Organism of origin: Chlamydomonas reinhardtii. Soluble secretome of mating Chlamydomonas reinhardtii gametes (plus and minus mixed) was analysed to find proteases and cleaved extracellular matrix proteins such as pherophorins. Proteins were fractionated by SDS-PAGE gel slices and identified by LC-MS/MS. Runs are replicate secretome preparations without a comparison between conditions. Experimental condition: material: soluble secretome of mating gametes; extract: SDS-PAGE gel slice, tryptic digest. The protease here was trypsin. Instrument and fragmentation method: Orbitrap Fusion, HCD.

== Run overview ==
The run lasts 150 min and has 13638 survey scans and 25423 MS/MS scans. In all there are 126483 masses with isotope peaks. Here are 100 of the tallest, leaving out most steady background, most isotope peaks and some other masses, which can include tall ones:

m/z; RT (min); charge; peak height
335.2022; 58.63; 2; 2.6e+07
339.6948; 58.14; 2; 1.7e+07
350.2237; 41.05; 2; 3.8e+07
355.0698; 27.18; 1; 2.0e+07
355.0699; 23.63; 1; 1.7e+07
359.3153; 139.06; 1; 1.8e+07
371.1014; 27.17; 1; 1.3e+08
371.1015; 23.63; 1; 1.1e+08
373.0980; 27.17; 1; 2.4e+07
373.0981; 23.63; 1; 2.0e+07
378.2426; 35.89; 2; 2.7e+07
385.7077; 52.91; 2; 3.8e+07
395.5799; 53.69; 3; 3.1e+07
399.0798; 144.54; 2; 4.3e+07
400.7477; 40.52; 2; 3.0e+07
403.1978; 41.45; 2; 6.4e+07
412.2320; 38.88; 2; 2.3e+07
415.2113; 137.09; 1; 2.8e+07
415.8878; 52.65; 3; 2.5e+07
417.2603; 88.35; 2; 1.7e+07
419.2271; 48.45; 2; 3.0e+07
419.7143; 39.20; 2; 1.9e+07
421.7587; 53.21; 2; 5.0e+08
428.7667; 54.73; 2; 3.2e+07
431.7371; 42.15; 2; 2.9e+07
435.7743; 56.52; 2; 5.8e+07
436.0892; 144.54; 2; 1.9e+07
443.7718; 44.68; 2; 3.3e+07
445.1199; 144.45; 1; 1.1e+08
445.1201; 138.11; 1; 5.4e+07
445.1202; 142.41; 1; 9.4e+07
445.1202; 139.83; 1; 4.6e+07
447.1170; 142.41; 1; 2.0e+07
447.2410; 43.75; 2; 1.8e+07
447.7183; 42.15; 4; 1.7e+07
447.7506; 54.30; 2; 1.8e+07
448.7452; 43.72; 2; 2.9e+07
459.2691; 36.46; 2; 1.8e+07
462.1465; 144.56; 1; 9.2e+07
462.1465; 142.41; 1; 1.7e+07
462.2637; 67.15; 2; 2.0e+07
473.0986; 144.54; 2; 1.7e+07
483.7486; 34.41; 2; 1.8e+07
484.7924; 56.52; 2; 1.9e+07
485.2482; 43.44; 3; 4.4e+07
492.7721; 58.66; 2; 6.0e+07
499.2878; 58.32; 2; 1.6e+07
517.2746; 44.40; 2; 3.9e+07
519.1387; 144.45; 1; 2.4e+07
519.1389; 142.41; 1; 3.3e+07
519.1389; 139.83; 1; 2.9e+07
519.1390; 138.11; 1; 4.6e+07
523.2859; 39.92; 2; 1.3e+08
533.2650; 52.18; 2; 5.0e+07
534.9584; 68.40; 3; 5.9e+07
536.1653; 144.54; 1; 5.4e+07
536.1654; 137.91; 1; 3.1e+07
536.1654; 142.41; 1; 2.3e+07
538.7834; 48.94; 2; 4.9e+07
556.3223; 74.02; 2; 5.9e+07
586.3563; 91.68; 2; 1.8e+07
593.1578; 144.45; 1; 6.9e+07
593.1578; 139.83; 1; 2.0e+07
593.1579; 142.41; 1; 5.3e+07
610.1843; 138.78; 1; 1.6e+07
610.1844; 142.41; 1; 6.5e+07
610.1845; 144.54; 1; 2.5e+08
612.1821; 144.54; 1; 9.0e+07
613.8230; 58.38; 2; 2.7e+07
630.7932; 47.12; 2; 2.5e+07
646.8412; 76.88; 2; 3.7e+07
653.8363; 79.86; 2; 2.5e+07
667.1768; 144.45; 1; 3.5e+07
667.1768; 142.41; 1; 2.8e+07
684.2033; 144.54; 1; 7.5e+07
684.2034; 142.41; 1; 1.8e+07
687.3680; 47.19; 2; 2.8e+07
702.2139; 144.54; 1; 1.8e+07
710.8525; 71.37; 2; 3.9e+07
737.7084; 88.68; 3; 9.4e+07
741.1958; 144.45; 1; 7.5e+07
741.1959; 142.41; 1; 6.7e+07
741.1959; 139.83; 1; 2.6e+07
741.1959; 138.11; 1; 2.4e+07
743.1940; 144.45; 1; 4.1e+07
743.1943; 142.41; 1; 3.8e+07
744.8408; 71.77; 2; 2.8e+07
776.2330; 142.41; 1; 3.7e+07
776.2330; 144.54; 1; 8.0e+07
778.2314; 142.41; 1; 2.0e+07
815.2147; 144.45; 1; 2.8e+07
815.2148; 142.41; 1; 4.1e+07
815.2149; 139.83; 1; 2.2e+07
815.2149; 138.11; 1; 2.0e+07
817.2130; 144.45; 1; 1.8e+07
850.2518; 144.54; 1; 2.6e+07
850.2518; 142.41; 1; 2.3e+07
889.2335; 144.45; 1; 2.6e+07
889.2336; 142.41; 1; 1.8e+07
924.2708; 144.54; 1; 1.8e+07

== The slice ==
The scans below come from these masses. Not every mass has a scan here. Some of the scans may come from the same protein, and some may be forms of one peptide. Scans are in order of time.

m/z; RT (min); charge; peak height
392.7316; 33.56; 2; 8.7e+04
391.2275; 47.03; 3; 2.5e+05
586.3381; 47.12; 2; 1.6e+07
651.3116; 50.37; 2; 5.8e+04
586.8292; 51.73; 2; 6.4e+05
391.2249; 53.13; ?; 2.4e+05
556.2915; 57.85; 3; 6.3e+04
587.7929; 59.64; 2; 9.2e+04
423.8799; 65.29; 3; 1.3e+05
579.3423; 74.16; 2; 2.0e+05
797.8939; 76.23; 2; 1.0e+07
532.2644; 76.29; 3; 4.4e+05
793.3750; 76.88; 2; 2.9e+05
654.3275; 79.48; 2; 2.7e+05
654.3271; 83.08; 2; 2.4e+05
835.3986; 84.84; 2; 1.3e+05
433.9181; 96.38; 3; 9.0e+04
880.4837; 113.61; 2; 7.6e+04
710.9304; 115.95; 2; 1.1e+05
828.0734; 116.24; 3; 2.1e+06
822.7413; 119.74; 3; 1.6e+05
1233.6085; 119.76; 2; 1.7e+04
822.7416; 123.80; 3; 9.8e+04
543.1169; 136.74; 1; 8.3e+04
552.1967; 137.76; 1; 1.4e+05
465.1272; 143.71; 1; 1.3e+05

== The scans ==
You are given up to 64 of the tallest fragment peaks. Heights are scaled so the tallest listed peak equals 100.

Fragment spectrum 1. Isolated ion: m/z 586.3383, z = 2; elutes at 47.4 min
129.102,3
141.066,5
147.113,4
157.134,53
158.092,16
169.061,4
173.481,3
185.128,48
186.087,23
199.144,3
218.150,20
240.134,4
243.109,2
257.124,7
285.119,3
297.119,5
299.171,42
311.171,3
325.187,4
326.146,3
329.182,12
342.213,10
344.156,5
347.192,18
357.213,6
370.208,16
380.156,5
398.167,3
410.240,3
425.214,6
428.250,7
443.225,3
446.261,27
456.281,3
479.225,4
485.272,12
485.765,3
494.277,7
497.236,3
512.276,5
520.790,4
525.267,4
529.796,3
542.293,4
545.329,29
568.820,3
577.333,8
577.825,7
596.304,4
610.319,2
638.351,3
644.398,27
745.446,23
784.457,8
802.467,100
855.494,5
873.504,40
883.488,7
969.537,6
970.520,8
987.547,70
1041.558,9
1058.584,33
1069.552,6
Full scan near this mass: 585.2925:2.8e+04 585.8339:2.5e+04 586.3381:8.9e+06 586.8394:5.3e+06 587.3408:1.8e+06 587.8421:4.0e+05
Likeliest peptide: IANAGTVVVEAK [confident, 99%]
Source protein: malate dehydrogenase (MDH2, P93106)
Fragment assignments: 802.47 (y8); 987.55 (y10); 157.13 (a2); 185.13 (b2); 299.17 (b3); 873.50 (y9); 1058.58 (y11); 545.33 (y5); 446.26 (y4); 644.40 (y6); 186.09 (AN internal); 745.45 (y7); 218.15 (y2); 347.19 (y3); 158.09 (AN-CO internal); 370.21 (b4); 485.27 (y10-H2O(2+)); 329.18 (y3-H2O); 342.21 (a4); 1041.56 (y11-NH3); 970.52 (y10-NH3); 784.46 (y8-H2O); 577.33 (precursor-H2O(2+)); 577.83 (precursor-NH3(2+)); 257.12 (ANA internal); 428.25 (y4-H2O); 494.28 (y10(2+)); 357.21 (GTVV internal); 969.54 (y10-H2O); 855.49 (y9-H2O); 344.16 (NAGT internal); 147.11 (y1); 520.79 (y11-H2O(2+)); 129.10 (y1-H2O); 529.80 (y11(2+)); 199.14 (VV internal); 485.77 (y10-NH3(2+)); 243.11 (NAG internal); 610.32 (b7-NH3)

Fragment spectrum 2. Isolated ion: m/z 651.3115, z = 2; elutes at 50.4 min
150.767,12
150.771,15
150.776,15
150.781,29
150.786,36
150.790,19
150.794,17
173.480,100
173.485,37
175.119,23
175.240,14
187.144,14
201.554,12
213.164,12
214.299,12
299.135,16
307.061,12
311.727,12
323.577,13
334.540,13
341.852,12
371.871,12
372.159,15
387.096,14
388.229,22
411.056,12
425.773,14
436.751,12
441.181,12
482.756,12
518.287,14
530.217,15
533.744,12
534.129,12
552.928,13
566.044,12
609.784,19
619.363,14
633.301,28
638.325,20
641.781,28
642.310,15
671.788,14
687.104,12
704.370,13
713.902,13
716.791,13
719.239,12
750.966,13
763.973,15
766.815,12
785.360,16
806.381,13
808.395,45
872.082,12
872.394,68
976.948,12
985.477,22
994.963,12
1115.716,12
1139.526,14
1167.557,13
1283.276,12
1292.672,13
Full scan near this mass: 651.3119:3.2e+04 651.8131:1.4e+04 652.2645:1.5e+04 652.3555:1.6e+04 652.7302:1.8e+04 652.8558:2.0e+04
Likeliest peptide: GSATLSM(+31.99)AYAAAR [tentative, 40%]
Source protein: malate dehydrogenase (MDH2, P93106), if the peptide is right
Fragment assignments: 872.39 (y8); 175.12 (y1); 388.23 (y4); 985.48 (y9); 299.14 (b4-H2O); 785.36 (y7); 642.31 (precursor-H2O(2+))

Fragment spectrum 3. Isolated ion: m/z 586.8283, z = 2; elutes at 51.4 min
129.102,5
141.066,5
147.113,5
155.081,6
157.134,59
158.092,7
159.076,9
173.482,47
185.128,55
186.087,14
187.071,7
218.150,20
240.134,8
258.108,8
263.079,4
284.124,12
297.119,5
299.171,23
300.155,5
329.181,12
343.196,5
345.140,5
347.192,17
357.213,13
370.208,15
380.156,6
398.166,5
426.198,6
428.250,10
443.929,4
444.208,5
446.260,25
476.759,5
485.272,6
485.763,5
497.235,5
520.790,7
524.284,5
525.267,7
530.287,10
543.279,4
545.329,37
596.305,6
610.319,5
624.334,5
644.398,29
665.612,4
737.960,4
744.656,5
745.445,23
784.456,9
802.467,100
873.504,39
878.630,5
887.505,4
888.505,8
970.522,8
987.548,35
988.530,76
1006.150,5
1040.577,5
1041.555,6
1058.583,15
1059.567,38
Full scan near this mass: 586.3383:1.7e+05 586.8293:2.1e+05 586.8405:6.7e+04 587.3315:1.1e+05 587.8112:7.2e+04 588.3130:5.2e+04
Against scan 1, the neutral mass is about 0.98 Da heavier. The peaks in common include that scan's y2, y3, y4, y5, y6, y7, y8 and y9. Moved by the same mass, divided by the ion's charge: that scan's b3 to 300.16, y10 to 988.53, y11 to 1059.57, y11(2+) to 530.29.
Likeliest peptide: IAN(+0.98)AGTVVVEAK [fairly confident, 95%]
Source protein: malate dehydrogenase (MDH2, P93106)
Fragment assignments: 802.47 (y8); 988.53 (y10); 157.13 (a2); 185.13 (b2); 873.50 (y9); 1059.57 (y11); 545.33 (y5); 644.40 (y6); 446.26 (y4); 745.45 (y7); 218.15 (y2); 347.19 (y3); 357.21 (GTVV internal); 329.18 (y3-H2O); 428.25 (y4-H2O); 530.29 (y11(2+)); 784.46 (y8-H2O); 159.08 (GT internal); 258.11 (AN(+0.98)A internal); 970.52 (y10-H2O); 187.07 (AN(+0.98) internal); 1041.56 (y11-H2O); 345.14 (N(+0.98)AGT internal); 147.11 (y1); 129.10 (y1-H2O); 300.16 (b3); 610.32 (b7-H2O); 141.07 (GT-H2O internal); 485.76 (y10-H2O(2+))

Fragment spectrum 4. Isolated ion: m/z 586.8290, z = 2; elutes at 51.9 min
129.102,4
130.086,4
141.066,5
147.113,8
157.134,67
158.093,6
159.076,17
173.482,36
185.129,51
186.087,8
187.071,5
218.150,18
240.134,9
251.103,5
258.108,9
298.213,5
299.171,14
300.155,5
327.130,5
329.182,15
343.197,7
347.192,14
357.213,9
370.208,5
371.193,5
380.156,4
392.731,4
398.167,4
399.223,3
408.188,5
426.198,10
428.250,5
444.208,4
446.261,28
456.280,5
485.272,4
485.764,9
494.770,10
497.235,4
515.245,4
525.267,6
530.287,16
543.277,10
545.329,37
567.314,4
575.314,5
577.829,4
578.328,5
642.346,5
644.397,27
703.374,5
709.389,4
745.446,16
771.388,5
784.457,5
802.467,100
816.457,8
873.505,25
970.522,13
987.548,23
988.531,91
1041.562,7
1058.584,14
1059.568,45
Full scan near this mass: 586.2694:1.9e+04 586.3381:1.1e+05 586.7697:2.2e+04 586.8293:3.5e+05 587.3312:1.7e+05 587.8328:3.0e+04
Same precursor as scan 3. The peaks in common include that scan's y5, y6, y7, y8, y9, y10, y11 and y11(2+).
Likeliest peptide: IAN(+0.98)AGTVVVEAK [confident, 99%]
Source protein: malate dehydrogenase (MDH2, P93106)
Fragment assignments: 802.47 (y8); 988.53 (y10); 157.13 (a2); 185.13 (b2); 1059.57 (y11); 545.33 (y5); 446.26 (y4); 644.40 (y6); 873.51 (y9); 218.15 (y2); 159.08 (GT internal); 745.45 (y7); 530.29 (y11(2+)); 329.18 (y3-H2O); 347.19 (y3); 970.52 (y10-H2O); 494.77 (y10(2+)); 357.21 (GTVV internal); 485.76 (y10-H2O(2+)); 258.11 (AN(+0.98)A internal); 147.11 (y1); 1041.56 (y11-H2O); 343.20 (a4); 300.16 (b3); 578.33 (precursor-H2O(2+)+i); 187.07 (AN(+0.98) internal); 371.19 (b4); 428.25 (y4-H2O); 141.07 (GT-H2O internal); 784.46 (y8-H2O); 298.21 (VVV internal); 392.73 (y8-H2O(2+)); 577.83 (precursor-H2O(2+)); 129.10 (y1-H2O); 130.09 (y1-NH3); 709.39 (b8-H2O); 399.22 (VVEA internal)

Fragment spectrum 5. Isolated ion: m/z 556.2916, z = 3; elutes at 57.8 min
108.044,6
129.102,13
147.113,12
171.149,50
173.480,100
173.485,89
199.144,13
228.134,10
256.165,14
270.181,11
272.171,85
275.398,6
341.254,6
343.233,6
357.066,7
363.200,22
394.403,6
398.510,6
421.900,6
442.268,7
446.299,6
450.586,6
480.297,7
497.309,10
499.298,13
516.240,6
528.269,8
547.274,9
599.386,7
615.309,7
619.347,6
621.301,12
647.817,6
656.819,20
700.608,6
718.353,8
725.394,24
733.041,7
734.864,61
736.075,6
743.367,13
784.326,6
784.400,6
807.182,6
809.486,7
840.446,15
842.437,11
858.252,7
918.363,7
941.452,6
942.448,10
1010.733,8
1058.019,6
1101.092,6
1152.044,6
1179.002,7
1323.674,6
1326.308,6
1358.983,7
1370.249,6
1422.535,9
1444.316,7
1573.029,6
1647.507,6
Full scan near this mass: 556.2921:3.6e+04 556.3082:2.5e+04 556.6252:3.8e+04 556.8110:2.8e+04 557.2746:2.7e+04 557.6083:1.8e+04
Likeliest peptide: VVGVAADLSHC(+57.02)NTPVK [confident, 99%]
Source protein: malate dehydrogenase (MDH2, P93106)
Fragment assignments: 734.86 (y14(2+)); 171.15 (a2); 656.82 (y12(2+)); 256.17 (b3); 199.14 (b2); 129.10 (y1-H2O); 147.11 (y1); 621.30 (y11(2+)); 228.13 (GVA internal); 942.45 (y8); 497.31 (b6); 718.35 (y6); 528.27 (y9(2+)); 343.23 (y3); 647.82 (y12-H2O(2+)); 784.40 (y15(2+))

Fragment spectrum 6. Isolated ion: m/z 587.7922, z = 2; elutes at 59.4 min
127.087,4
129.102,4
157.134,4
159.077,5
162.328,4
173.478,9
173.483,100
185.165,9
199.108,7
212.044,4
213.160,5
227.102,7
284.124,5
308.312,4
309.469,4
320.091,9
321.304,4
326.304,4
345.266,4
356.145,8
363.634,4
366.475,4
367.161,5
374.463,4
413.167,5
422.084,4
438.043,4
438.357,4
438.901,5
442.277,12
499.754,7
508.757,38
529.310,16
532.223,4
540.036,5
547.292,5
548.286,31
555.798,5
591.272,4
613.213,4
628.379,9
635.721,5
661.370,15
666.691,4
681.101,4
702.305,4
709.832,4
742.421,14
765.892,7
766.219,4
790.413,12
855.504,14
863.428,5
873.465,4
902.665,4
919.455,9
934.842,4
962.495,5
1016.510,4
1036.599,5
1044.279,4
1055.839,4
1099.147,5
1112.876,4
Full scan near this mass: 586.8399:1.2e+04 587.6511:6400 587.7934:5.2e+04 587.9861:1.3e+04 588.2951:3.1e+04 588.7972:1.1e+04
Likeliest peptide: TGPEELGAC(+57.02)LK [confident, 99%]
Source protein: malate dehydrogenase (MDH2, P93106)
Fragment assignments: 508.76 (y9(2+)); 548.29 (y5); 661.37 (y6); 790.41 (y7); 919.46 (y8); 356.15 (PEE internal); 499.75 (y9-H2O(2+)); 159.08 (b2); 413.17 (GPEE internal); 284.12 (GPE internal); 367.16 (b4-H2O); 129.10 (y1-H2O); 1016.51 (y9)

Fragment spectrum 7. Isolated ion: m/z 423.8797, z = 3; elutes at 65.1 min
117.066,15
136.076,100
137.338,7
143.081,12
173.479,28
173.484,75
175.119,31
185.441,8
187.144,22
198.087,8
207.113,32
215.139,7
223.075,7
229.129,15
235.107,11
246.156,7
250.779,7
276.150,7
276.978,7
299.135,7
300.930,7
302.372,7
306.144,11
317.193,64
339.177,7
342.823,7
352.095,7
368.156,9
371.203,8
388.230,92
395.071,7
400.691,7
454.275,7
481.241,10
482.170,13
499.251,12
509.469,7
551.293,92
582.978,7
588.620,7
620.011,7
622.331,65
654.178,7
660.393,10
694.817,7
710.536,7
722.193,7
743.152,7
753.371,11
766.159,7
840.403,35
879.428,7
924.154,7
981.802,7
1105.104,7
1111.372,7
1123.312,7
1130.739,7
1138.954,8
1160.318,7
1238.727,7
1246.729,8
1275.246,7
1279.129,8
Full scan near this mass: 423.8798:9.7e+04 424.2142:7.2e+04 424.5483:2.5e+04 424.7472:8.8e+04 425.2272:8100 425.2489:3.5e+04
Likeliest peptide: GSATLSMAYAAAR [confident, 99%]
Source protein: malate dehydrogenase (MDH2, P93106)
Fragment assignments: 136.08 (immonium Y); 388.23 (y4); 551.29 (y5); 622.33 (y6); 317.19 (y3); 840.40 (y8); 207.11 (AY-CO internal); 175.12 (y1); 187.14 (TL-CO internal); 117.07 (a2); 229.13 (y2-NH3); 499.25 (b6-H2O); 143.08 (AA internal); 753.37 (y7); 306.14 (AYA internal); 235.11 (AY internal); 198.09 (b3-H2O); 371.20 (y4-NH3); 246.16 (y2); 215.14 (TL internal); 276.15 (y5(2+)); 299.14 (b4-H2O)

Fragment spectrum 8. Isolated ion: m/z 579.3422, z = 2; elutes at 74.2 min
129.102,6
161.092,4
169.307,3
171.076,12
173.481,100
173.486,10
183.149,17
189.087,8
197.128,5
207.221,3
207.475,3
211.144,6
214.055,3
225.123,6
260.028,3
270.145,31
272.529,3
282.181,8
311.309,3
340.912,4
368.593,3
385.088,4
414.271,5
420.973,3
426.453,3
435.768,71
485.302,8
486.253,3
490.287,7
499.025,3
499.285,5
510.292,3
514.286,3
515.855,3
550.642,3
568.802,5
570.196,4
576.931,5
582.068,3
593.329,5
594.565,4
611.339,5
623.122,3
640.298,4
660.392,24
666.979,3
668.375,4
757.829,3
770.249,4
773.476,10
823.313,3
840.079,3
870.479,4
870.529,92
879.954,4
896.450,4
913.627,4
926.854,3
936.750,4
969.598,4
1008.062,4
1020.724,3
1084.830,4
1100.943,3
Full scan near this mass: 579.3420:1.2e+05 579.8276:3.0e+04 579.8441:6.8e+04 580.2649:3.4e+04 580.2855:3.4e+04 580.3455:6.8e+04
Likeliest peptide: STVPIAVETLK [confident, 99%]
Source protein: malate dehydrogenase (MDH2, P93106)
Fragment assignments: 870.53 (y8); 435.77 (y8(2+)); 270.15 (b3-H2O); 660.39 (y6); 183.15 (PI-CO internal); 171.08 (b2-H2O); 773.48 (y7); 485.30 (y9(2+)); 189.09 (b2); 282.18 (PIA internal); 490.29 (y4); 129.10 (y1-H2O); 211.14 (PI internal); 611.34 (PIAVET internal); 197.13 (VP internal); 969.60 (y9); 161.09 (a2); 510.29 (PIAVE internal)

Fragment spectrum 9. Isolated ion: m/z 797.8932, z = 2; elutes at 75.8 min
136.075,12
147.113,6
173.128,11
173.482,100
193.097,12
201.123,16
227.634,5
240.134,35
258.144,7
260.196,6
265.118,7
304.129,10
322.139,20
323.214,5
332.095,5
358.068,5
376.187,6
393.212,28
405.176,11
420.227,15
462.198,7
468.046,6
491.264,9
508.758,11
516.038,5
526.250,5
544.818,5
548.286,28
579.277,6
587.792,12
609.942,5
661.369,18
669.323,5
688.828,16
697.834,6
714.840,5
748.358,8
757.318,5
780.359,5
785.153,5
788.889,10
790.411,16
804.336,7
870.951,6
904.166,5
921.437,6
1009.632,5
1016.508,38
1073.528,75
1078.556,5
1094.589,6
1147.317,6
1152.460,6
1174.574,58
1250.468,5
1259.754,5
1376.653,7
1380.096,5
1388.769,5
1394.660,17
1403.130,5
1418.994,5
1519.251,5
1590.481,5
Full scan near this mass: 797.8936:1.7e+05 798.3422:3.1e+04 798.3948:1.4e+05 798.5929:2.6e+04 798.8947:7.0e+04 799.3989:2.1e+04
Compared with scan 6, the neutral mass is about 420.20 Da heavier. Recurring here: that scan's y5, y6, y7, y9 and y9(2+). Moved by the same mass: scan 6's b2 to 579.28 (b6 here).
Likeliest peptide: VTGYTGPEELGAC(+57.02)LK [confident, 99%]
Source protein: malate dehydrogenase (MDH2, P93106)
Fragment assignments: 1073.53 (y10); 1174.57 (y11); 1016.51 (y9); 240.13 (b3-H2O); 548.29 (y5); 322.14 (TGY internal); 661.37 (y6); 1394.66 (y13); 790.41 (y7); 688.83 (y13-H2O(2+)); 201.12 (b2); 420.23 (y3); 587.79 (y11(2+)); 136.08 (immonium Y); 508.76 (y9(2+)); 173.13 (a2); 788.89 (precursor-H2O(2+)); 304.13 (TGY-H2O internal); 491.26 (y4); 748.36 (y14(2+)); 265.12 (YT internal); 1376.65 (y13-H2O); 258.14 (b3); 147.11 (y1); 697.83 (y13(2+)); 579.28 (b6); 260.20 (y2); 669.32 (y12(2+)); 526.25 (PEELG internal)

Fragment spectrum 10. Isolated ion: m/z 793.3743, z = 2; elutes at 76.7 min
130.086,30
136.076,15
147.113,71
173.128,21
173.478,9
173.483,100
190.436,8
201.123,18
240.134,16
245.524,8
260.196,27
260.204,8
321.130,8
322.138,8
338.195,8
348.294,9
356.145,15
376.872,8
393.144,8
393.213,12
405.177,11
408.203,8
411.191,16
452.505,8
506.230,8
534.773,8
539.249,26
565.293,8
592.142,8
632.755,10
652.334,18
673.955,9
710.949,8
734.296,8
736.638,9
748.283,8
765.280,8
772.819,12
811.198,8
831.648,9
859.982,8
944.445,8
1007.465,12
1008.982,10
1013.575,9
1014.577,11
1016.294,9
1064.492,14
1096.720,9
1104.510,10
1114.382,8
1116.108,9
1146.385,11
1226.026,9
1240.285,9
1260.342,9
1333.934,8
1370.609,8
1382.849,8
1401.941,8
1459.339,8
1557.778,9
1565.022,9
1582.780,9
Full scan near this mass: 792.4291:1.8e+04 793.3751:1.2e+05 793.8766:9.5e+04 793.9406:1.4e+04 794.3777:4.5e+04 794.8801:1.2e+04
Relative to scan 9, this peptide measures about 9.04 Da lighter. Recurring here: that scan's b2, y1 and y2. Moved by the same mass: scan 9's y3 to 411.19, y5 to 539.25, y6 to 652.33, y9 to 1007.47, y10 to 1064.49.
Likeliest peptide: VTGYTGPEELGAC(+47.98)LK [fairly confident, 90%]
Source protein: malate dehydrogenase (MDH2, P93106)
Fragment assignments: 147.11 (y1); 130.09 (y1-NH3); 260.20 (y2); 539.25 (y5); 173.13 (a2); 652.33 (y6); 201.12 (b2); 411.19 (y3); 240.13 (b3-H2O); 356.15 (PEE internal); 136.08 (immonium Y); 1064.49 (y10); 1007.47 (y9); 1104.51 (b11); 322.14 (TGY internal); 393.14 (LGAC(+47.98) internal)

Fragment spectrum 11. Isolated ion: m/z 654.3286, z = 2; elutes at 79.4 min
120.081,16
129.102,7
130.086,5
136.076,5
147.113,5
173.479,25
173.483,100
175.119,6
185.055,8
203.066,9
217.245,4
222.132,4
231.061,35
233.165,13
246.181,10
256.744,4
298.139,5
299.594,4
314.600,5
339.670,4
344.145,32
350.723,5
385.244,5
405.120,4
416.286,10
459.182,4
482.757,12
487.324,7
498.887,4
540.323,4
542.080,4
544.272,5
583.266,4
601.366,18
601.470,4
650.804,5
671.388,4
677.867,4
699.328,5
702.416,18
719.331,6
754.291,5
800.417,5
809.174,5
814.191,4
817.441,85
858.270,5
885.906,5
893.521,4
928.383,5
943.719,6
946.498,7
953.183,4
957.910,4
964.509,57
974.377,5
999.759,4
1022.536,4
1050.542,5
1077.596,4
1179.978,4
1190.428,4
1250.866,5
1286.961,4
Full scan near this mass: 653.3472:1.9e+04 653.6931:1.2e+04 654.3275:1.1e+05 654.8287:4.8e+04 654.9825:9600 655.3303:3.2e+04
Likeliest peptide: DDLFN(+0.98)TNAGIVK [confident, 99%]
Source protein: malate dehydrogenase (MDH2, P93106)
Fragment assignments: 817.44 (y8); 964.51 (y9); 231.06 (b2); 344.15 (b3); 702.42 (y7); 601.37 (y6); 120.08 (immonium F); 482.76 (y9(2+)); 246.18 (y2); 416.29 (y4); 203.07 (a2); 946.50 (y9-H2O); 487.32 (y5); 129.10 (y1-H2O); 130.09 (y1-NH3); 800.42 (y8-NH3); 147.11 (y1); 1077.60 (y10)

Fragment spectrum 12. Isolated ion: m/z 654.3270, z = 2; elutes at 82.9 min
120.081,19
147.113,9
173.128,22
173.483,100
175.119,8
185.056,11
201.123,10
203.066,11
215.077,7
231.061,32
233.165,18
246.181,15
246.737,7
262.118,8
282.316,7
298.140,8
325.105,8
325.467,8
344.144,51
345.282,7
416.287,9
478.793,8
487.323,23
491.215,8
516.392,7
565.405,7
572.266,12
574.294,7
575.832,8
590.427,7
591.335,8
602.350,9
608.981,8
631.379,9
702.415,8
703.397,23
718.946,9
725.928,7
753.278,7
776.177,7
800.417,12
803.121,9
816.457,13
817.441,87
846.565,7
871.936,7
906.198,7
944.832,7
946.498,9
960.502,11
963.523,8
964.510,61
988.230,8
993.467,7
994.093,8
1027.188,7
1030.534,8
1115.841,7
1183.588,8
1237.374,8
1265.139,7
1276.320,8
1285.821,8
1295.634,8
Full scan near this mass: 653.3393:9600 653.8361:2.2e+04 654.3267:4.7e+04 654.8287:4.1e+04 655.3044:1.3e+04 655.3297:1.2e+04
Same precursor as scan 11, but 4 min later. A modification may sit on another residue here, which would move the fragments between the two sites. Shared peaks include that scan's b2, b3, y1, y2, y4, y5, y8 and y9.
Likeliest peptide: DDLFNTN(+0.98)AGIVK [confident, 98%]
Source protein: malate dehydrogenase (MDH2, P93106)
Fragment assignments: 817.44 (y8); 964.51 (y9); 344.14 (b3); 231.06 (b2); 703.40 (y7); 487.32 (y5); 120.08 (immonium F); 246.18 (y2); 800.42 (y8-NH3); 203.07 (a2); 946.50 (y9-H2O); 147.11 (y1); 602.35 (y6); 416.29 (y4); 491.22 (b4); 262.12 (FN internal)

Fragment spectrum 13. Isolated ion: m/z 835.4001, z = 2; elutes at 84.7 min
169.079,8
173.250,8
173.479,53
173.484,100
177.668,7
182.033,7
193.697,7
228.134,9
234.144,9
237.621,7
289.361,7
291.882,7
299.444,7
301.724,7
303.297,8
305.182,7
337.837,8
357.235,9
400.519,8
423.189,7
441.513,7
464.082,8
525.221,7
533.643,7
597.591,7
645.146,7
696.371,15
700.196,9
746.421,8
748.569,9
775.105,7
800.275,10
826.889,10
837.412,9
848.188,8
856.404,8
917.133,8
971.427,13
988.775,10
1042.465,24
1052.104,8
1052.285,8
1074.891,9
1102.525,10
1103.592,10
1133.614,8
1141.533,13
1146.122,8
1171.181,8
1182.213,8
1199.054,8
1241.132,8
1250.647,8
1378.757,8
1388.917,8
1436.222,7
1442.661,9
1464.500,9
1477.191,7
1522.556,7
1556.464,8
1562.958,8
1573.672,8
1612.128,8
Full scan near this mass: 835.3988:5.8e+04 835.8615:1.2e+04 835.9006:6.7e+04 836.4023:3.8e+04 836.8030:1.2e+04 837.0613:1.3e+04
Likeliest peptide: VQSDVVADC(+57.02)PFFASK [confident, 99%]
Source protein: malate dehydrogenase (MDH2, P93106)
Fragment assignments: 1042.47 (y9); 696.37 (y6); 1141.53 (y10); 971.43 (y8); 826.89 (precursor-NH3(2+)); 1442.66 (y13); 234.14 (y2); 228.13 (b2); 856.40 (y7); 305.18 (y3)

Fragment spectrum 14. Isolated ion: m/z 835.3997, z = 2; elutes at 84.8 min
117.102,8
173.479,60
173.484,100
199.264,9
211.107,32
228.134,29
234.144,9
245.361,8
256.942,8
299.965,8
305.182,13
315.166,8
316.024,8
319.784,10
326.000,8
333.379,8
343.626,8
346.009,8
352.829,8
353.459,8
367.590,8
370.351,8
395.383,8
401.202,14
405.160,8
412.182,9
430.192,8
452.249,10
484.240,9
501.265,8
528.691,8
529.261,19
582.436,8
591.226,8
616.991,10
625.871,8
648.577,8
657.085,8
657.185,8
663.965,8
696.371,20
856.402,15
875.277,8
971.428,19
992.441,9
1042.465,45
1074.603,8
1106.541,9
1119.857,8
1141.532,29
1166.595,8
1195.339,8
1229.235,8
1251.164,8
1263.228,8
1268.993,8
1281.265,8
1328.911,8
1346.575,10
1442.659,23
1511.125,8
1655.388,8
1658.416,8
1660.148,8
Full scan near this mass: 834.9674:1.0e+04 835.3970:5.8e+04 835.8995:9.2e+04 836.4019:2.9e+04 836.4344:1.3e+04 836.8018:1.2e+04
Same precursor as scan 13 and at about the same time. Shared peaks include that scan's y2, y3, y6, y7, y8, y9, y10 and y13.
Likeliest peptide: VQSDVVADC(+57.02)PFFASK [confident, 99%]
Source protein: malate dehydrogenase (MDH2, P93106)
Fragment assignments: 1042.47 (y9); 211.11 (b2-NH3); 1141.53 (y10); 228.13 (b2); 1442.66 (y13); 696.37 (y6); 529.26 (b5); 971.43 (y8); 856.40 (y7); 401.20 (SDVV internal); 305.18 (y3); 452.25 (y4); 234.14 (y2); 412.18 (b4-H2O); 315.17 (b3); 501.27 (a5); 430.19 (b4); 405.16 (C(+57.02)PF internal)

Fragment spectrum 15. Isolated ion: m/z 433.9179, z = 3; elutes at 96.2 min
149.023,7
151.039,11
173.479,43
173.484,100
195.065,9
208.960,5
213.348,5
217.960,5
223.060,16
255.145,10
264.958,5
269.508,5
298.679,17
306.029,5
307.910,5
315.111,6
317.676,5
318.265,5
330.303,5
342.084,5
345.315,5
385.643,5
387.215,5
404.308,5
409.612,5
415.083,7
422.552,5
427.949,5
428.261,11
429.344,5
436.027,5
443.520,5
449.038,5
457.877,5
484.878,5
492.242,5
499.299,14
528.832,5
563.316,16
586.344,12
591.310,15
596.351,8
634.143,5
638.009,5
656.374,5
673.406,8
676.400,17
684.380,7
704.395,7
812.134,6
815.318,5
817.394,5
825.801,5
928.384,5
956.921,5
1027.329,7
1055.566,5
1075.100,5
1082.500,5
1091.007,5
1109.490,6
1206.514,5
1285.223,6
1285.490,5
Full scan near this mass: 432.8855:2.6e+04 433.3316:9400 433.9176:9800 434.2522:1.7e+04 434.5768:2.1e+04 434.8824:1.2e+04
Likeliest peptide: GADLIVIPAGVPR plus a sodium ion in place of a proton (+21.982 Da), site not determined [fairly confident, 90%]
Source protein: malate dehydrogenase (MDH2, P93106)
Fragment assignments: 298.68 (y6(2+)); 676.40 (a7); 563.32 (a6); 591.31 (b6); 499.30 (y5); 586.34 (y11(2+)); 428.26 (y4); 255.15 (y2-NH3); 596.35 (y6); 704.40 (b7); 492.24 (b5)

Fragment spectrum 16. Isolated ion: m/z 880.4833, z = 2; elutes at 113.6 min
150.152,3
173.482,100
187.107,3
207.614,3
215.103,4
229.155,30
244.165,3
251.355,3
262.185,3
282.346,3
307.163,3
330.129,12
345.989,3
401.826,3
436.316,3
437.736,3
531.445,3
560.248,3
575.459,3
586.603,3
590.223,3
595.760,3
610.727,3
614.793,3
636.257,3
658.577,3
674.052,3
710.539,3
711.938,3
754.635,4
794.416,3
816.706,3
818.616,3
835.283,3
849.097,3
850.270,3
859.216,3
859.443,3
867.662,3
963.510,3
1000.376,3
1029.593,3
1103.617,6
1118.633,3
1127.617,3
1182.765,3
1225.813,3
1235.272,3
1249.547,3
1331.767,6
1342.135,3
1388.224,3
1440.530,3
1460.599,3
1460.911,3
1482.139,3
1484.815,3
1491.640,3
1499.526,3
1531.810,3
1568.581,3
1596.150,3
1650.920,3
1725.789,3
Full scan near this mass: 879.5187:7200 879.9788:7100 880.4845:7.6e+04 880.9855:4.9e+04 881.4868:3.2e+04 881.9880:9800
Likeliest peptide: DVDVPVIGGHAGSTILPL [tentative, 40%]
Source protein: malate dehydrogenase (MDH2, P93106), if the peptide is right
Fragment assignments: 229.16 (y2); 330.13 (b3); 1331.77 (y14); 215.10 (b2); 187.11 (a2); 1531.81 (b16)

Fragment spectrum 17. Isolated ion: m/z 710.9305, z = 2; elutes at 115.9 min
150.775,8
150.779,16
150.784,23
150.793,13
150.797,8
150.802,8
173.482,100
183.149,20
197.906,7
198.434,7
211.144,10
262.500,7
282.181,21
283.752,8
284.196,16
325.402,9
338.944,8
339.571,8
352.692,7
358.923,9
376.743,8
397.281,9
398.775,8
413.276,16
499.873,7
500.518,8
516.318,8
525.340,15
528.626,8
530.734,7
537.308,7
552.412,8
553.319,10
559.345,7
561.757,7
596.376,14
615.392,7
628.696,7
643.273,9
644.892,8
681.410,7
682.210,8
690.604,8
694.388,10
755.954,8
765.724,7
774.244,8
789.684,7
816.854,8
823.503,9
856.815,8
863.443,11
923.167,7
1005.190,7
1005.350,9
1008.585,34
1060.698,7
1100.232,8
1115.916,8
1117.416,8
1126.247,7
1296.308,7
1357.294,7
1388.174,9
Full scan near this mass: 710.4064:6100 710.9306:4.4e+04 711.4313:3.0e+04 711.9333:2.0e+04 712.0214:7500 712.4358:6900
Likeliest peptide: VALLGAAGGIGQPLAL [fairly confident, 90%]
Source protein: malate dehydrogenase (MDH2, P93106)
Fragment assignments: 1008.59 (b12); 413.28 (y4); 284.20 (b3); 525.34 (b6); 596.38 (b7); 823.50 (b10); 397.28 (b4)

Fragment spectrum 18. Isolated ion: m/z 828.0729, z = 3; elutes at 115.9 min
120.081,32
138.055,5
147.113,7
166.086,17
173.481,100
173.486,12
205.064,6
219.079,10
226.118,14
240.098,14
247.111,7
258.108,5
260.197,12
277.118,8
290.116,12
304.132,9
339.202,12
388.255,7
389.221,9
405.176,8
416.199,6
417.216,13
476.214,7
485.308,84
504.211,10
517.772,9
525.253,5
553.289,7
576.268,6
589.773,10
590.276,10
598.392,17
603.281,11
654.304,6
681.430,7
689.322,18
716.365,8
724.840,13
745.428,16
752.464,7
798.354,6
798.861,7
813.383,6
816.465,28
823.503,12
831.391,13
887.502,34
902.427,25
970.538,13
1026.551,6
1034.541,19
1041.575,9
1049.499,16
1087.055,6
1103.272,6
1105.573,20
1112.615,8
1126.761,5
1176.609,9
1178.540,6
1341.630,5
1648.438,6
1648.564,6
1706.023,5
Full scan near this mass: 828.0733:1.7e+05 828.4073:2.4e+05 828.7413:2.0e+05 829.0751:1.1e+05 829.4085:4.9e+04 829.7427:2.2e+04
Likeliest peptide: VM(+15.99)GLGELDAFEQAAM(+31.99)AAMLPQLK [leaning, 65%]; else VM(+15.99)GLGELDAFEQAAMAAM(+31.99)LPQLK [doubtful, 25%]
Positional isomers that this scan does not fully resolve.
Source protein: malate dehydrogenase (MDH2, P93106)
Fragment assignments (best match): 485.31 (y4); 120.08 (immonium F); 902.43 (b9); 1105.57 (y10); 1034.54 (y9); 598.39 (y5); 1049.50 (b10); 831.39 (b8); 417.22 (b4); 339.20 (LPQ internal); 260.20 (y2); 603.28 (b6); 517.77 (y9(2+)); 1176.61 (y11); 389.22 (a4); 304.13 (b3); 405.18 (FEQ internal); 716.37 (b7); 476.21 (AFEQ internal); 147.11 (y1); 553.29 (y10(2+)); 388.26 (y3); 247.11 (b2); 1178.54 (b11); 813.38 (b8-H2O)

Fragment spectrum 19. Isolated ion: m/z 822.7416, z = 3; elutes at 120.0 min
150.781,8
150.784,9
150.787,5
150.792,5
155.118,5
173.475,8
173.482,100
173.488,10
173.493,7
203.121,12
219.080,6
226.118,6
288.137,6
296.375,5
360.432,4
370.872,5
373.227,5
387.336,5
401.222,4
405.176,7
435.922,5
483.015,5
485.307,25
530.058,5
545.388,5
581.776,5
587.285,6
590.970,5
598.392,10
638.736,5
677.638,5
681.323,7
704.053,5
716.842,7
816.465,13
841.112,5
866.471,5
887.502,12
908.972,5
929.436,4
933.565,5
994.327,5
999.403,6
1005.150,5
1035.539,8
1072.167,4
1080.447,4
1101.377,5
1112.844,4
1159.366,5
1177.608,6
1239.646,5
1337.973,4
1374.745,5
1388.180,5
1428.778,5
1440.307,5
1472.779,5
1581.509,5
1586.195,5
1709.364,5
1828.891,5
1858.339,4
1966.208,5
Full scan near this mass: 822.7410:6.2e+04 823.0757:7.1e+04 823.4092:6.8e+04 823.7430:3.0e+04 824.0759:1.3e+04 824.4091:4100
Likeliest peptide: VMGLGELDAFEQAAM(+15.99)AAM(+15.99)LPQLK [fairly confident, 90%]
Source protein: malate dehydrogenase (MDH2, P93106)
Fragment assignments: 485.31 (y4); 816.47 (y7); 887.50 (y8); 203.12 (a2); 598.39 (y5); 288.14 (b3); 587.29 (b6); 373.23 (a4); 401.22 (b4)

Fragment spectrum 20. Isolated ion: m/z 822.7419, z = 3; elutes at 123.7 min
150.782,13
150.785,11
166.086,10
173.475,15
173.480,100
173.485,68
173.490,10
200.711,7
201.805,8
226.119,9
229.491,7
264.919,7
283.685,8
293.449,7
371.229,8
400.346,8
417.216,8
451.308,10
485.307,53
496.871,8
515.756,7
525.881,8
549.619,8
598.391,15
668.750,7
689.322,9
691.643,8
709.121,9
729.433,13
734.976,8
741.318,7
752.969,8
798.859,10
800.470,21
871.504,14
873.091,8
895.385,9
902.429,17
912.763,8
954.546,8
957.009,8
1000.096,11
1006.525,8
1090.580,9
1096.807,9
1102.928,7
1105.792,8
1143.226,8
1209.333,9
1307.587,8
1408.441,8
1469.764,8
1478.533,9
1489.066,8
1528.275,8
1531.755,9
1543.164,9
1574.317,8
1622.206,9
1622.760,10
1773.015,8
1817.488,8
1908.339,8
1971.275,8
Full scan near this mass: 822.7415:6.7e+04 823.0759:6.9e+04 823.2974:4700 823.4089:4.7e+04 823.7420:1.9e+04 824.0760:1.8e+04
Likeliest peptide: VM(+15.99)GLGELDAFEQAAM(+15.99)AAMLPQLK [fairly confident, 90%]
Source protein: malate dehydrogenase (MDH2, P93106)
Fragment assignments: 485.31 (y4); 800.47 (y7); 902.43 (b9); 598.39 (y5); 871.50 (y8); 729.43 (y6); 417.22 (b4); 371.23 (y3-NH3); 954.55 (y9-CH4SO)

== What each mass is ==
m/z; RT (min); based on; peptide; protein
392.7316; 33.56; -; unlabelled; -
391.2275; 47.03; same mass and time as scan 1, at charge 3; IANAGTVVVEAK; MDH2
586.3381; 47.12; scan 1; IANAGTVVVEAK; MDH2
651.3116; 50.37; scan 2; GSATLSM(+31.99)AYAAAR (only a guess); MDH2, if the peptide is right
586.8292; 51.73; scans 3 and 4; IAN(+0.98)AGTVVVEAK; MDH2
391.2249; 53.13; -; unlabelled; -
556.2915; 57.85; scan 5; VVGVAADLSHC(+57.02)NTPVK; MDH2
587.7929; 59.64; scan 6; TGPEELGAC(+57.02)LK; MDH2
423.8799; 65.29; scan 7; GSATLSMAYAAAR; MDH2
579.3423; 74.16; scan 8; STVPIAVETLK; MDH2
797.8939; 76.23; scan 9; VTGYTGPEELGAC(+57.02)LK; MDH2
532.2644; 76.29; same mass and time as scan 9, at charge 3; VTGYTGPEELGAC(+57.02)LK; MDH2
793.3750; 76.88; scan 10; VTGYTGPEELGAC(+47.98)LK; MDH2
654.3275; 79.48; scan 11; DDLFN(+0.98)TNAGIVK; MDH2
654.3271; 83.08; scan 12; DDLFNTN(+0.98)AGIVK; MDH2
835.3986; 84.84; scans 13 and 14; VQSDVVADC(+57.02)PFFASK; MDH2
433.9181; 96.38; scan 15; GADLIVIPAGVPR and a sodium ion in place of a proton (+21.982 Da), position not fixed by the fragments; MDH2
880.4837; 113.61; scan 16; DVDVPVIGGHAGSTILPL (only a guess); MDH2, if the peptide is right
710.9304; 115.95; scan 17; VALLGAAGGIGQPLAL; MDH2
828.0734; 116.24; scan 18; VM(+15.99)GLGELDAFEQAAM(+31.99)AAMLPQLK (site uncertain); MDH2
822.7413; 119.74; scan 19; VMGLGELDAFEQAAM(+15.99)AAM(+15.99)LPQLK; MDH2
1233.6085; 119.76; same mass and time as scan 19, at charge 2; VMGLGELDAFEQAAM(+15.99)AAM(+15.99)LPQLK; MDH2
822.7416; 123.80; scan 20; VM(+15.99)GLGELDAFEQAAM(+15.99)AAMLPQLK; MDH2
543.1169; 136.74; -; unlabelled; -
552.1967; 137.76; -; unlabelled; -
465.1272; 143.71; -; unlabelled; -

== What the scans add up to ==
- Scans 1, 3, 4, 5, 6, 7, 8, 9, 10, 11, 12, 13, 14, 15, 17, 18, 19 and 20: 11 peptides of malate dehydrogenase (MDH2, P93106). These scans cover residues 39-54, 73-116, 123-134, 158-168, 242-253, 257-269, 290-304 and 315-337 of its 355 residues. Scans 2 and 16 may belong here too.